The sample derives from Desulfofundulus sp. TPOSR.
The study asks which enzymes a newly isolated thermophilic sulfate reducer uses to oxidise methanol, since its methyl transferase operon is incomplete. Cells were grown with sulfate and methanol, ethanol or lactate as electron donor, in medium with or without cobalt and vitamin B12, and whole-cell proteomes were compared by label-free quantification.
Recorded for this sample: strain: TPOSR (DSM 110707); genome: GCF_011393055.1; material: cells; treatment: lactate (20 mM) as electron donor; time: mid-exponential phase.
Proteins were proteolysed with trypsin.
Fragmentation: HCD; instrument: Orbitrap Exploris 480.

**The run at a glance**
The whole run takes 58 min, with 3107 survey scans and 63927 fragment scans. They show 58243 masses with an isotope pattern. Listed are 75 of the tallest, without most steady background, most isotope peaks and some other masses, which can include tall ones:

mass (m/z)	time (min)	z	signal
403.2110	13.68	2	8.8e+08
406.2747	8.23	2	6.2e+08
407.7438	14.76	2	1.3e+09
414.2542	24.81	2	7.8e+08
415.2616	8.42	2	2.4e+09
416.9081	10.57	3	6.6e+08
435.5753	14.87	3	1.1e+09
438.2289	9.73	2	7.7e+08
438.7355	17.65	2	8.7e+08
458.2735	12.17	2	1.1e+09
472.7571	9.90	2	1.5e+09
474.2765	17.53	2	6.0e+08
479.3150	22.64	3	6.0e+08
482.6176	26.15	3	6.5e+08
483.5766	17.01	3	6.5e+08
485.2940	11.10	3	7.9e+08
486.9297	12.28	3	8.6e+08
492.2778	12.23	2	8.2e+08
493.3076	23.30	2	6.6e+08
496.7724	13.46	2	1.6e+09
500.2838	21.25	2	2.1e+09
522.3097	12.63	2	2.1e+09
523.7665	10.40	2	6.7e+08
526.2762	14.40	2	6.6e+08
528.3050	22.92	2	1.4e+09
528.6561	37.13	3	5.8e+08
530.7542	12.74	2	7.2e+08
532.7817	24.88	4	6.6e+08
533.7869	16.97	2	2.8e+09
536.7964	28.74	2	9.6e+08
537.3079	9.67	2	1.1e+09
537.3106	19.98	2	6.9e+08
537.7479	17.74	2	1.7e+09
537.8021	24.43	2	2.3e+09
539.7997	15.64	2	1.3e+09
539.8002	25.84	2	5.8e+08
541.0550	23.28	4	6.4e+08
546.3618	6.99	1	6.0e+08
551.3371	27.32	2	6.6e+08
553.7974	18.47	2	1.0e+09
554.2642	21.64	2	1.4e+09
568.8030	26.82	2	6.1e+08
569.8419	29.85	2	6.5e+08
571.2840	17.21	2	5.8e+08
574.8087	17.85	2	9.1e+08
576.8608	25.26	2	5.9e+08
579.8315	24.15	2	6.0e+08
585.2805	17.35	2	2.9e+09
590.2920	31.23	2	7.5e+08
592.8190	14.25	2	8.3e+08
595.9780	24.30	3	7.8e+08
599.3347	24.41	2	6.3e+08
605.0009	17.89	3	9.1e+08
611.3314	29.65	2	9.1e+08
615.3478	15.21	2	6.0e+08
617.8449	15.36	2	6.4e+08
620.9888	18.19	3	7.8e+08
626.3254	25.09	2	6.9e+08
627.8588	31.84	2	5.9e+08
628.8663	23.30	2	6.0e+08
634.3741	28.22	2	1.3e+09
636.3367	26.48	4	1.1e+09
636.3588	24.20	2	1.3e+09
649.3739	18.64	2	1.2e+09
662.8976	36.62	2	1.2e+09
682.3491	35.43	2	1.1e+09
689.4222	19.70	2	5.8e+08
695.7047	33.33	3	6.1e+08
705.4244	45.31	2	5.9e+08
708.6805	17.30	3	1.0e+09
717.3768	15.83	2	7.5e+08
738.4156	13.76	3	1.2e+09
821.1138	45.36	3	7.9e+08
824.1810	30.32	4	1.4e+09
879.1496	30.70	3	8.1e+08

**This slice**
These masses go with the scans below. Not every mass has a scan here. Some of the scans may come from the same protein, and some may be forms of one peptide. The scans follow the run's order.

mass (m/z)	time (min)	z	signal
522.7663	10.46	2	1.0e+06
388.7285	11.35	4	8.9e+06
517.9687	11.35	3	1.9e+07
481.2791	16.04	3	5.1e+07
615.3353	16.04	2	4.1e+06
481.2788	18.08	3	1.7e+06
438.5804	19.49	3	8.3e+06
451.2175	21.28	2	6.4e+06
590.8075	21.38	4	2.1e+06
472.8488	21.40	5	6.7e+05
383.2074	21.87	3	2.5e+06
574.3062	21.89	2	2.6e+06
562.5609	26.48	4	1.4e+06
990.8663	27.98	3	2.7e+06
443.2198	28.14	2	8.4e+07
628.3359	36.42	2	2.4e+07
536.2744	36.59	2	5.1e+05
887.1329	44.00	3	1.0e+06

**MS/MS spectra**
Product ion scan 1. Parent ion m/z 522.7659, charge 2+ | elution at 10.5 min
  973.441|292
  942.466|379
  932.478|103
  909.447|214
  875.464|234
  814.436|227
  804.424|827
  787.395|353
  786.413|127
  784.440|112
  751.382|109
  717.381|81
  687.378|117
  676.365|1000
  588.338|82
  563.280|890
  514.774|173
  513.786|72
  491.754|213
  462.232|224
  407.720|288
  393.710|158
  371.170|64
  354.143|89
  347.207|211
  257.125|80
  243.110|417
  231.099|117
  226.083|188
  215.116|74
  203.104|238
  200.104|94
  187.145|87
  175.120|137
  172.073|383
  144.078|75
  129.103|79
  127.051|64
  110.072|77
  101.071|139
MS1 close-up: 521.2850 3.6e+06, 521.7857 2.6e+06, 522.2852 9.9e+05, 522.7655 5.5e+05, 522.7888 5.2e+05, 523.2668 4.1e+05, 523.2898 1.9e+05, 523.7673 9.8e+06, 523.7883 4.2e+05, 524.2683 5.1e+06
Assignment: TEPEAIQEK 0.60
Source protein: Ferredoxin (SAMN02745219_02238, A0A1M6I7X9, Desulfofundulus thermosubterraneus), if the peptide is right
Annotation: [(407.72, "y7^2"), (203.10, "a2"), (814.44, "y7"), (101.07, "immonium Q"), (231.10, "b2"), (588.34, "y5"), (717.38, "y6"), (129.10, "y1-H2O")]
Probably mixed in: NGAQLTDTAR (2+), giving b2 172.07, y1 175.12, b3 243.11, y3 347.21, b4 371.17, y4 462.23, y5 563.28, y6 676.37, y7 804.42, y8 875.46, y9 932.48

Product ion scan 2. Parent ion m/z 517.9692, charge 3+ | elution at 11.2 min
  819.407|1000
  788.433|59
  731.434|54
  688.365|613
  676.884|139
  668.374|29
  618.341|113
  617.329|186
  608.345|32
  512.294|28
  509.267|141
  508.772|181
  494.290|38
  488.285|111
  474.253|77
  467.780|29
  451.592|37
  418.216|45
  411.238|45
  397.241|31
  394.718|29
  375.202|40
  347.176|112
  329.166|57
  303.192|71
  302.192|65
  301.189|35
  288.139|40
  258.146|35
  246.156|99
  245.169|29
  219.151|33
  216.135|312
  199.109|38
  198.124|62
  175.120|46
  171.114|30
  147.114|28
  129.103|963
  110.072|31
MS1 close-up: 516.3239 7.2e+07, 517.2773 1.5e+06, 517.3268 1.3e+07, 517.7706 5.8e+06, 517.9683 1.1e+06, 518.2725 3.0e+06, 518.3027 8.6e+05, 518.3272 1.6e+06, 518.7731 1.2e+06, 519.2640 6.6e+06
Assignment: AKHKENLLDKVEK 0.90
Source protein: Ferredoxin (SAMN02745219_02238, A0A1M6I7X9, Desulfofundulus thermosubterraneus)
Annotation: [(129.10, "y1-H2O"), (676.88, "y11^2"), (731.43, "y6"), (411.24, "b7^2"), (494.29, "y12^3"), (451.59, "y11^3"), (258.15, "y2-H2O"), (110.07, "immonium H"), (668.37, "y11-NH3^2"), (467.78, "b8^2"), (147.11, "y1"), (512.29, "prec-NH3^3")]
Probably mixed in: SKMAEIEAR (2+), giving y1 175.12, b2 216.14, y2 246.16, b3 347.18, y3 375.20, b4 418.22, y4 488.29, y5 617.33, y6 688.37, y7 819.41

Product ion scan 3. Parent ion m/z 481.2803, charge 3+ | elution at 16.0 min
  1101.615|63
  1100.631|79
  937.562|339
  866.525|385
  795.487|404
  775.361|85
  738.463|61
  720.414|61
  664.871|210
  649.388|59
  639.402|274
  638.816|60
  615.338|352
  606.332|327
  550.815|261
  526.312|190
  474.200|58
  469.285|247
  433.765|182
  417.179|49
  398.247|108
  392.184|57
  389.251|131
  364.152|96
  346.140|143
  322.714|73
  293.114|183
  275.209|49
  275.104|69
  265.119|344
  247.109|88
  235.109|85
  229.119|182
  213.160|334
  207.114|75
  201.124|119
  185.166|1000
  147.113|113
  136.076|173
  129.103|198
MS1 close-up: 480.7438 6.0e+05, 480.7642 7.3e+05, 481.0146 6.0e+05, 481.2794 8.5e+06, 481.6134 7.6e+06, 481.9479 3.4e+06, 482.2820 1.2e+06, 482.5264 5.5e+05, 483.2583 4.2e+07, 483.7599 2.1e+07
Assignment: IVEYAAGVLHNKK 0.99
Source protein: Ferredoxin (SAMN02745219_02238, A0A1M6I7X9, Desulfofundulus thermosubterraneus)
Annotation: [(185.17, "a2"), (795.49, "y7"), (866.53, "y8"), (615.34, "y11^2"), (265.12, "EY-CO internal"), (937.56, "y9"), (213.16, "b2"), (606.33, "y11-H2O^2"), (639.40, "y5"), (550.82, "y10^2"), (469.29, "y9^2"), (664.87, "y12^2"), (129.10, "y1-H2O"), (526.31, "y4"), (293.11, "EY internal"), (433.77, "y8^2"), (229.12, "VE internal"), (136.08, "immonium Y"), (346.14, "EYA-H2O internal"), (389.25, "y3"), (201.12, "VE-CO internal"), (147.11, "y1"), (398.25, "y7^2"), (364.15, "EYA internal"), (235.11, "YA internal"), (1100.63, "y10"), (207.11, "YA-CO internal"), (275.10, "EY-H2O internal"), (738.46, "y6"), (392.18, "VEY internal"), (275.21, "y2")]

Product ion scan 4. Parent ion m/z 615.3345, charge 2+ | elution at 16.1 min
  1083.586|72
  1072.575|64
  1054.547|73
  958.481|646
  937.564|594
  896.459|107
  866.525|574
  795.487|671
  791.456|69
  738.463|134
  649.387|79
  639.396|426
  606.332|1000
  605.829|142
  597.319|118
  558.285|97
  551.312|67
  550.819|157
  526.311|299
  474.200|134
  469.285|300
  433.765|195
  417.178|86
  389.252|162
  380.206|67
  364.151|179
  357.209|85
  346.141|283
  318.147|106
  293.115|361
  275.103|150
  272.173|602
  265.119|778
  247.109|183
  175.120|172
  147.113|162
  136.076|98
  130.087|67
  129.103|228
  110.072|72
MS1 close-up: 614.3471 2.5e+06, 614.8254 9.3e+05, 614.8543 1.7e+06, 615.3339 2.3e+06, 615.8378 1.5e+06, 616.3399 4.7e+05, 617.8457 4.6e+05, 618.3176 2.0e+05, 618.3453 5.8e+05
Against scan 3, the neutral mass is about 212.16 Da lighter. The two peak together, so the shorter may have broken off the longer in the ion source. The peaks in common include that scan's y5, y6, y7, y8, y8^2, y9, y9^2 and y10^2.
Assignment: EYAAGVLHNKK 0.90
Source protein: Ferredoxin (SAMN02745219_02238, A0A1M6I7X9, Desulfofundulus thermosubterraneus)
Annotation: [(606.33, "prec-H2O^2"), (265.12, "a2"), (795.49, "y7"), (937.56, "y9"), (866.53, "y8"), (639.40, "y5"), (293.12, "b2"), (469.29, "y9^2"), (526.31, "y4"), (346.14, "b3-H2O"), (129.10, "y1-H2O"), (433.77, "y8^2"), (364.15, "b3"), (389.25, "y3"), (147.11, "y1"), (550.82, "y10^2"), (275.10, "b2-H2O"), (738.46, "y6"), (474.20, "b5-H2O"), (136.08, "immonium Y"), (417.18, "b4-H2O"), (110.07, "immonium H"), (130.09, "y1-NH3"), (380.21, "HNK internal")]

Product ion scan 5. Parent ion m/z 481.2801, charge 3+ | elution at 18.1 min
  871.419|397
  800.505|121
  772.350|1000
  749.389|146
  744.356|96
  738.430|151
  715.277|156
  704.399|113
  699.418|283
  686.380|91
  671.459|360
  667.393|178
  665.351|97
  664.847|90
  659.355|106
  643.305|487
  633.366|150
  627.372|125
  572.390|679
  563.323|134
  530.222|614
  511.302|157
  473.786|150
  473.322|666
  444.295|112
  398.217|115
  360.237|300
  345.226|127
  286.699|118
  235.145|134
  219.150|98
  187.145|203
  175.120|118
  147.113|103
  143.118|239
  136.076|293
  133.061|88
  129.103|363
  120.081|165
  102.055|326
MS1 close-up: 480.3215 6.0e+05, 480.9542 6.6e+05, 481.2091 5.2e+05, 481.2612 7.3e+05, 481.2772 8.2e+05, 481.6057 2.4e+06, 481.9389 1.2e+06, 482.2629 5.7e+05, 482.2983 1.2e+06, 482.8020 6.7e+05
Assignment: KIVEYAAGVLHNK 0.90
Source protein: Ferredoxin (SAMN02745219_02238, A0A1M6I7X9, Desulfofundulus thermosubterraneus)
Annotation: [(129.10, "y1-H2O"), (102.06, "immonium E"), (136.08, "immonium Y"), (667.39, "y6"), (511.30, "y4"), (738.43, "y7"), (633.37, "b5"), (398.22, "y3"), (704.40, "b6"), (147.11, "y1")]

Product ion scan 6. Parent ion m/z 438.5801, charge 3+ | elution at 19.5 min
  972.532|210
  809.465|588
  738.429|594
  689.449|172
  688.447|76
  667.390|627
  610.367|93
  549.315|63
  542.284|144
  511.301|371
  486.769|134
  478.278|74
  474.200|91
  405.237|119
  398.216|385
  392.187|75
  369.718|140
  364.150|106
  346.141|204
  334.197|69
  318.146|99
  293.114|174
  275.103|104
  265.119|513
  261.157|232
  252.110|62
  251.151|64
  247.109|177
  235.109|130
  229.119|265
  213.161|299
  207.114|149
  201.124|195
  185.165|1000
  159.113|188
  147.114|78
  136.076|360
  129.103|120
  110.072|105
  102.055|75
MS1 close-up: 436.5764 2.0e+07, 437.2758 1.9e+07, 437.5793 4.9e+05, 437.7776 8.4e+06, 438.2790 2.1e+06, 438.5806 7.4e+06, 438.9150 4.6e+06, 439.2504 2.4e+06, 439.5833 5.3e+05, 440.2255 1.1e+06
Against scan 5, this peptide measures about 128.10 Da lighter. Shared peaks include that scan's y1, y3, y4, y6 and y7.
Assignment: IVEYAAGVLHNK 0.99
Source protein: Ferredoxin (SAMN02745219_02238, A0A1M6I7X9, Desulfofundulus thermosubterraneus)
Annotation: [(185.17, "a2"), (667.39, "y6"), (738.43, "y7"), (809.47, "y8"), (265.12, "EY-CO internal"), (398.22, "y3"), (511.30, "y4"), (136.08, "immonium Y"), (213.16, "b2"), (229.12, "VE internal"), (261.16, "y2"), (972.53, "y9"), (346.14, "EYA-H2O internal"), (201.12, "VE-CO internal"), (293.11, "EY internal"), (207.11, "YA-CO internal"), (542.28, "y10-H2O^2"), (369.72, "y7^2"), (486.77, "y9^2"), (235.11, "YA internal"), (129.10, "y1-H2O"), (405.24, "y8^2"), (364.15, "EYA internal"), (110.07, "immonium H"), (275.10, "EY-H2O internal"), (610.37, "y5"), (147.11, "y1"), (102.06, "immonium E"), (334.20, "y6^2"), (251.15, "LH internal"), (252.11, "HN internal")]

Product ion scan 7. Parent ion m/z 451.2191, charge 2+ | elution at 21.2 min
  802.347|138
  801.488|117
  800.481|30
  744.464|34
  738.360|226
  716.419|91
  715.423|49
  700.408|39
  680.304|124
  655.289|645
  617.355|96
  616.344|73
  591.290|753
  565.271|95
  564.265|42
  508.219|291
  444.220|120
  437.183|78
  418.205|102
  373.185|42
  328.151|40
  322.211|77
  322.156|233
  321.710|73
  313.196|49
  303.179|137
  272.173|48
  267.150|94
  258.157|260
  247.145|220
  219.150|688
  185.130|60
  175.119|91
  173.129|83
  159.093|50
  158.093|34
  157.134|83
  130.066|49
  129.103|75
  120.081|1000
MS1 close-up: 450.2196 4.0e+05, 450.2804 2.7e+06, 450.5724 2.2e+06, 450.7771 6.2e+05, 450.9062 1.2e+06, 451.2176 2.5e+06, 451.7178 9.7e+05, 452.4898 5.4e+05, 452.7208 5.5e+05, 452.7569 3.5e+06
Assignment: VFFADM(ox)R 0.99
Source protein: Ferredoxin (SAMN02745219_02238, A0A1M6I7X9, Desulfofundulus thermosubterraneus)
Annotation: [(120.08, "immonium F"), (591.29, "y5-CH4SO"), (219.15, "a2"), (655.29, "y5"), (508.22, "y4"), (258.16, "y2-CH4SO"), (322.16, "y2"), (738.36, "y6-CH4SO"), (247.15, "b2"), (444.22, "y4-CH4SO"), (175.12, "y1"), (437.18, "y3"), (373.19, "y3-CH4SO"), (328.15, "y5^2"), (158.09, "y1-NH3")]

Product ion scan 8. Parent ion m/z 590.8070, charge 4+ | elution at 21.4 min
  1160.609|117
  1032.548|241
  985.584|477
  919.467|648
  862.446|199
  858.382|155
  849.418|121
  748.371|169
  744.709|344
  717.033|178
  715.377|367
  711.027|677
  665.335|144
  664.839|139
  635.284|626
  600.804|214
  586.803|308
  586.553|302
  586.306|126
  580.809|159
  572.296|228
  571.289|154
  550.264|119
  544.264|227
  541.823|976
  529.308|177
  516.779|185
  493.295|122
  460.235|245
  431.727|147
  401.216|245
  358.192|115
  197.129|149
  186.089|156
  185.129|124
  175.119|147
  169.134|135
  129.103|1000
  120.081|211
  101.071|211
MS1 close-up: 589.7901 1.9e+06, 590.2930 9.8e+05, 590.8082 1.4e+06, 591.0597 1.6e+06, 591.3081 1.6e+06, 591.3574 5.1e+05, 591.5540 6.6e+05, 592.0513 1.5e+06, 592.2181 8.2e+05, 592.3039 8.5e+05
Assignment: KT(-h2o)PERDGYSAIQLGFGEKPER 0.25 or KTPERD(-h2o)GYSAIQLGFGEKPER 0.25 or KTPERDGYS(-h2o)AIQLGFGEKPER 0.20 or KTPE(-h2o)RDGYSAIQLGFGEKPER 0.15
Same sequence; the site is what is uncertain.
Source protein: Large ribosomal subunit protein uL3 (rplC, A0A1M6G7L0, Desulfofundulus thermosubterraneus)
Annotation, taking the likeliest candidate: [(919.47, "y8"), (715.38, "y6"), (744.71, "y20^3"), (586.80, "prec-NH3^4 13C"), (586.55, "prec-NH3^4"), (460.24, "y8^2"), (401.22, "y3"), (1032.55, "y9"), (572.30, "y10-NH3^2"), (544.26, "b10^2"), (600.80, "b11^2"), (101.07, "immonium Q"), (120.08, "immonium F"), (862.45, "y7"), (516.78, "y9^2"), (717.03, "y19^3"), (529.31, "y4"), (748.37, "b7-H2O"), (580.81, "y10^2"), (175.12, "y1"), (431.73, "y7^2"), (665.34, "b12^2 13C"), (664.84, "b12^2"), (586.31, "prec-H2O^4"), (185.13, "AI internal"), (1160.61, "y10"), (358.19, "y6^2")]

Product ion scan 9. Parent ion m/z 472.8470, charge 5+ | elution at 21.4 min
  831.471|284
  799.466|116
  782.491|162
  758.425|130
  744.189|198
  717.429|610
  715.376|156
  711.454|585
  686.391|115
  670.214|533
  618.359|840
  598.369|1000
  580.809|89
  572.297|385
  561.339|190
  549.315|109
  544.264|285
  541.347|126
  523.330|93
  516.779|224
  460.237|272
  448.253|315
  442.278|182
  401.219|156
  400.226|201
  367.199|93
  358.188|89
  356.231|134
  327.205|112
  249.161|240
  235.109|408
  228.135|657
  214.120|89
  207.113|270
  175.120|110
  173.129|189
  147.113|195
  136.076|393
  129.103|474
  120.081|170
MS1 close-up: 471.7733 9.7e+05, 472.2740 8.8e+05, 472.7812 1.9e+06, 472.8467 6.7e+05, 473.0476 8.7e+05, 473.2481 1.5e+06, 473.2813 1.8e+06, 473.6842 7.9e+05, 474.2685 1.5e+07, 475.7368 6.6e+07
Assignment: KTPERD(-h2o)GYSAIQLGFGEKPER 0.10 or KTPERDGYS(-h2o)AIQLGFGEKPER 0.10 or KT(-h2o)PERDGYSAIQLGFGEKPER 0.10 or KTPE(-h2o)RDGYSAIQLGFGEKPER 0.05
Same sequence; the site is what is uncertain.
Source protein: Large ribosomal subunit protein uL3 (rplC, A0A1M6G7L0, Desulfofundulus thermosubterraneus), if the peptide is right
Annotation, taking the likeliest candidate: [(136.08, "immonium Y"), (572.30, "y10-NH3^2"), (544.26, "b10^2"), (460.24, "y8^2"), (516.78, "y9^2"), (120.08, "immonium F"), (715.38, "y6"), (401.22, "y3"), (327.21, "b3"), (175.12, "y1"), (580.81, "y10^2"), (358.19, "y6^2")]

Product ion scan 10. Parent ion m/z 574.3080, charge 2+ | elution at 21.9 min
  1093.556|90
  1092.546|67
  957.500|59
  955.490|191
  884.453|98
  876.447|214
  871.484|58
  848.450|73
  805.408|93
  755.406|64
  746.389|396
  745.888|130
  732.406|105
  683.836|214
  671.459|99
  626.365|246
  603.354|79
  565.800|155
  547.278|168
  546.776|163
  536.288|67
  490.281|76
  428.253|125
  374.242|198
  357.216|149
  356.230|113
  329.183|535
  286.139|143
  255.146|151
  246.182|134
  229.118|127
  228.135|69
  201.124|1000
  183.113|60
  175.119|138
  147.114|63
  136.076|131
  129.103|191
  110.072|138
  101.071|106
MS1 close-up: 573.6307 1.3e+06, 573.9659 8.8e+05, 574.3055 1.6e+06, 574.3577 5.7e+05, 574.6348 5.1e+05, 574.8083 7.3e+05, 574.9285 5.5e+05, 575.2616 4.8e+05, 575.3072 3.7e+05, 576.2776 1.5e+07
Assignment: AGMRELFAPR 0.99
Source protein: Ferredoxin (SAMN02745219_02238, A0A1M6I7X9, Desulfofundulus thermosubterraneus)
Annotation: [(876.45, "b8"), (955.49, "b9-H2O"), (565.80, "prec-NH3^2"), (255.15, "y2-NH3"), (175.12, "y1"), (101.07, "a2"), (732.41, "y6"), (805.41, "b7"), (603.35, "y5"), (490.28, "y4"), (848.45, "a8"), (871.48, "y7-NH3")]

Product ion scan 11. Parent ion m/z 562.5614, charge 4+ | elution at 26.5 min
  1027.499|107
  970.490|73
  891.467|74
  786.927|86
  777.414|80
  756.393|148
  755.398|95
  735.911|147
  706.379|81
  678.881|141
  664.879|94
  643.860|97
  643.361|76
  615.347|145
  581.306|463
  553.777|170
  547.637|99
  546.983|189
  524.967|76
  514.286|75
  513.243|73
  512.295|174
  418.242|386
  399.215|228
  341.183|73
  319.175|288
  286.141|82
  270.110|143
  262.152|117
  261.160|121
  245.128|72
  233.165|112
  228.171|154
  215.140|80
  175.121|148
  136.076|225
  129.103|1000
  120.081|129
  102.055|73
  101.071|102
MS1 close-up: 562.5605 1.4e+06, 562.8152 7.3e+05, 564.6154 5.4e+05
Assignment: VKELGGKPFLTDANT(-h2o)LYVGSR 0.40
Source protein: Ferredoxin (SAMN02745219_02238, A0A1M6I7X9, Desulfofundulus thermosubterraneus), if the peptide is right
Annotation: [(581.31, "y5"), (418.24, "y4"), (319.18, "y3"), (136.08, "immonium Y"), (228.17, "b2"), (175.12, "y1"), (735.91, "b14^2"), (678.88, "b13^2"), (120.08, "immonium F"), (262.15, "y2"), (643.86, "b12^2 13C"), (777.41, "y7"), (643.36, "b12^2"), (891.47, "y8"), (102.06, "immonium E"), (245.13, "y2-NH3")]

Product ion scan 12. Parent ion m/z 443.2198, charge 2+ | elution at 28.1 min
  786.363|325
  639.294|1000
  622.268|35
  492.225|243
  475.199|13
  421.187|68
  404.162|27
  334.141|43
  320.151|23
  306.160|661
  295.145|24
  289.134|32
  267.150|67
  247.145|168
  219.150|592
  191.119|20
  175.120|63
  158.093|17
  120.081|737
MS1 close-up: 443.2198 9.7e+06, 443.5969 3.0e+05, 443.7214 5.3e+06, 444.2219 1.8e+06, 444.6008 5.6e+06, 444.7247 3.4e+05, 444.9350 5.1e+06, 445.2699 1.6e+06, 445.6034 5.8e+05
Compared with scan 7, the neutral mass is about 16.00 Da lighter. Recurring here: that scan's b2 and y1. Shifted by that mass, divided by the ion's charge: scan 7's y2 to 306.16, y3 to 421.19, y4 to 492.23, y5 to 639.29, y5^2 to 320.15.
Assignment: VFFADMR 0.99
Source protein: Ferredoxin (SAMN02745219_02238, A0A1M6I7X9, Desulfofundulus thermosubterraneus)
Annotation: [(639.29, "y5"), (120.08, "immonium F"), (306.16, "y2"), (219.15, "a2"), (786.36, "y6"), (492.23, "y4"), (247.15, "b2"), (421.19, "y3"), (267.15, "FF-CO internal"), (175.12, "y1"), (334.14, "FAD internal"), (622.27, "y5-NH3"), (289.13, "y2-NH3"), (404.16, "y3-NH3"), (295.15, "FF internal"), (320.15, "y5^2"), (158.09, "y1-NH3"), (475.20, "y4-NH3")]

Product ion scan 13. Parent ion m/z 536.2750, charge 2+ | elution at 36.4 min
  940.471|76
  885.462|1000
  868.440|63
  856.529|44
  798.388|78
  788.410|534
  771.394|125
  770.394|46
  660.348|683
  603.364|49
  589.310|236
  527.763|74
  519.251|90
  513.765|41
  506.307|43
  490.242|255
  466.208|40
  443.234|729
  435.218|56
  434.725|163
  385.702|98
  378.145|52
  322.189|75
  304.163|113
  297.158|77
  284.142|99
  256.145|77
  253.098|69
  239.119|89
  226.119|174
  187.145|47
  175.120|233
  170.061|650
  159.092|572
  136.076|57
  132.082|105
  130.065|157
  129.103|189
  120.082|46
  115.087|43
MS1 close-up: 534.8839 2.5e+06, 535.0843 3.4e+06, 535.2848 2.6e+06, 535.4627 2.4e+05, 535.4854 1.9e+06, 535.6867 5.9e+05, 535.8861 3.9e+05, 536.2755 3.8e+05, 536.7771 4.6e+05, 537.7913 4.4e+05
Assignment: WPQAVWER 0.99
Source protein: Ferredoxin (SAMN02745219_02238, A0A1M6I7X9, Desulfofundulus thermosubterraneus)
Annotation: [(885.46, "y7"), (443.23, "y7^2"), (660.35, "y5"), (159.09, "immonium W"), (788.41, "y6"), (490.24, "y3"), (589.31, "y4"), (175.12, "y1"), (226.12, "PQ internal"), (434.73, "y7-NH3^2"), (304.16, "y2"), (284.14, "b2"), (385.70, "y6-H2O^2"), (297.16, "PQA internal"), (256.15, "a2"), (527.76, "prec-NH3^2"), (868.44, "y7-NH3"), (770.39, "y6-H2O"), (466.21, "b4-NH3")]

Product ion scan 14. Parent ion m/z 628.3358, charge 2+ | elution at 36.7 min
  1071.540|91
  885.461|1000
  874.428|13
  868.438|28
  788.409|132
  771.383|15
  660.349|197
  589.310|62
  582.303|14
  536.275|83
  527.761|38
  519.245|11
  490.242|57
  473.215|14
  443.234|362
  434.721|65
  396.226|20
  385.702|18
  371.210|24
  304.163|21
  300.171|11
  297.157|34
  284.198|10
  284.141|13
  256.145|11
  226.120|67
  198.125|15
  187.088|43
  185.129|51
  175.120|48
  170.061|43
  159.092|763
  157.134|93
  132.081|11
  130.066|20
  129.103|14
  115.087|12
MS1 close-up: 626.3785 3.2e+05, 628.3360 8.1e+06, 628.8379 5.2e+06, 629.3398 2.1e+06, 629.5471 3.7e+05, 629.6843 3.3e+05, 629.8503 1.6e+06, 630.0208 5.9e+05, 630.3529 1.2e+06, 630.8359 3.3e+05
Relative to scan 13, this peptide measures about 184.12 Da heavier. Recurring here: scan 13's y1, y2, y3, y4, y5, y6, y7 and y7^2.
Assignment: ALWPQAVWER 0.99
Source protein: Ferredoxin (SAMN02745219_02238, A0A1M6I7X9, Desulfofundulus thermosubterraneus)
Annotation: [(885.46, "y7"), (159.09, "immonium W"), (443.23, "y7^2"), (660.35, "y5"), (788.41, "y6"), (157.13, "a2"), (1071.54, "y8"), (536.28, "y8^2"), (226.12, "PQ internal"), (434.72, "y7-NH3^2"), (589.31, "y4"), (490.24, "y3"), (185.13, "b2"), (175.12, "y1"), (527.76, "y8-NH3^2"), (297.16, "PQA internal"), (868.44, "y7-NH3"), (371.21, "b3"), (304.16, "y2"), (396.23, "PQAV internal"), (385.70, "y6-H2O^2"), (198.13, "PQ-CO internal"), (771.38, "y6-NH3"), (582.30, "PQAVW internal"), (473.22, "y3-NH3"), (284.14, "WP internal"), (256.15, "WP-CO internal"), (300.17, "LW internal")]

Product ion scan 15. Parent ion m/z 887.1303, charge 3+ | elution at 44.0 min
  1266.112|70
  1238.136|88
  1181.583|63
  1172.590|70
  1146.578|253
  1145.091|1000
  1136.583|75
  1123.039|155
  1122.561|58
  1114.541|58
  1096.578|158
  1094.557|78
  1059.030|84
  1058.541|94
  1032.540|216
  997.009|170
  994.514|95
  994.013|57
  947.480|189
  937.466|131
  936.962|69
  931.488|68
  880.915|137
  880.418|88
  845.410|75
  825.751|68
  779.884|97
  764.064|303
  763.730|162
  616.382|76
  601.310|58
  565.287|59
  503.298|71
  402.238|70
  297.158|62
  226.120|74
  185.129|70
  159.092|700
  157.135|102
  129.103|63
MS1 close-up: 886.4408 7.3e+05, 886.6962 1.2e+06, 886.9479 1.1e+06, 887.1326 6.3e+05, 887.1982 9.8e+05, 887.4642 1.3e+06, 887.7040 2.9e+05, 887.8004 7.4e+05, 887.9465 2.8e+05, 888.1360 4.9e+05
Against scan 14, the neutral mass is about 1403.71 Da heavier. The peaks in common include that scan's b2. Moved by the same mass, divided by the ion's charge: that scan's y7^2 to 1145.09 (y20^2 here), y8^2 to 1238.14 (y21^2 here).
Assignment: ALWPQAVWERQLSYGEEIGLGTR 0.99
Source protein: Ferredoxin (SAMN02745219_02238, A0A1M6I7X9, Desulfofundulus thermosubterraneus)
Annotation: [(1145.09, "y20^2"), (159.09, "immonium W"), (764.06, "y20^3 13C"), (1032.54, "y18^2"), (947.48, "y16^2"), (997.01, "y17^2"), (763.73, "y20^3"), (1096.58, "y19^2"), (157.14, "a2"), (1238.14, "y21^2"), (1094.56, "y10"), (616.38, "y6"), (1136.58, "y20-NH3^2"), (226.12, "PQ internal"), (503.30, "y5"), (185.13, "b2"), (931.49, "y9"), (825.75, "y21^3"), (1181.58, "y11"), (297.16, "PQA internal")]

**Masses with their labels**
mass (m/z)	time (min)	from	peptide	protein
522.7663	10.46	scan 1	TEPEAIQEK (uncertain)	Ferredoxin (A0A1M6I7X9), if the peptide is right
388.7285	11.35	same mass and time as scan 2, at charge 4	AKHKENLLDKVEK	Ferredoxin (A0A1M6I7X9)
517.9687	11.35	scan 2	AKHKENLLDKVEK	Ferredoxin (A0A1M6I7X9)
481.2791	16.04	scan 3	IVEYAAGVLHNKK	Ferredoxin (A0A1M6I7X9)
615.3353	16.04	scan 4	EYAAGVLHNKK	Ferredoxin (A0A1M6I7X9)
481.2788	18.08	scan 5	KIVEYAAGVLHNK	Ferredoxin (A0A1M6I7X9)
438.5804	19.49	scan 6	IVEYAAGVLHNK	Ferredoxin (A0A1M6I7X9)
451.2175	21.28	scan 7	VFFADM(ox)R	Ferredoxin (A0A1M6I7X9)
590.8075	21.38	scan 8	KT(-h2o)PERDGYSAIQLGFGEKPER (site uncertain)	rplC
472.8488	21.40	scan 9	KTPERD(-h2o)GYSAIQLGFGEKPER (only a guess)	rplC, if the peptide is right
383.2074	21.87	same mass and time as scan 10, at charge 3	AGMRELFAPR	Ferredoxin (A0A1M6I7X9)
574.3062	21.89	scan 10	AGMRELFAPR	Ferredoxin (A0A1M6I7X9)
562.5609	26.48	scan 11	VKELGGKPFLTDANT(-h2o)LYVGSR (only a guess)	Ferredoxin (A0A1M6I7X9), if the peptide is right
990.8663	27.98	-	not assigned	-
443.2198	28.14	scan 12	VFFADMR	Ferredoxin (A0A1M6I7X9)
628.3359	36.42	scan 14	ALWPQAVWER	Ferredoxin (A0A1M6I7X9)
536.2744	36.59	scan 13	WPQAVWER	Ferredoxin (A0A1M6I7X9)
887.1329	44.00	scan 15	ALWPQAVWERQLSYGEEIGLGTR	Ferredoxin (A0A1M6I7X9)

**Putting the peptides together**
- Scans 2, 3, 4, 5, 6, 7, 10, 12, 13, 14 and 15: 10 peptides of Ferredoxin (SAMN02745219_02238, A0A1M6I7X9, Desulfofundulus thermosubterraneus). These scans cover residues 5-24, 29-38, 255-268 and 339-361 of its 368 residues. Scans 1 and 11 may belong here too.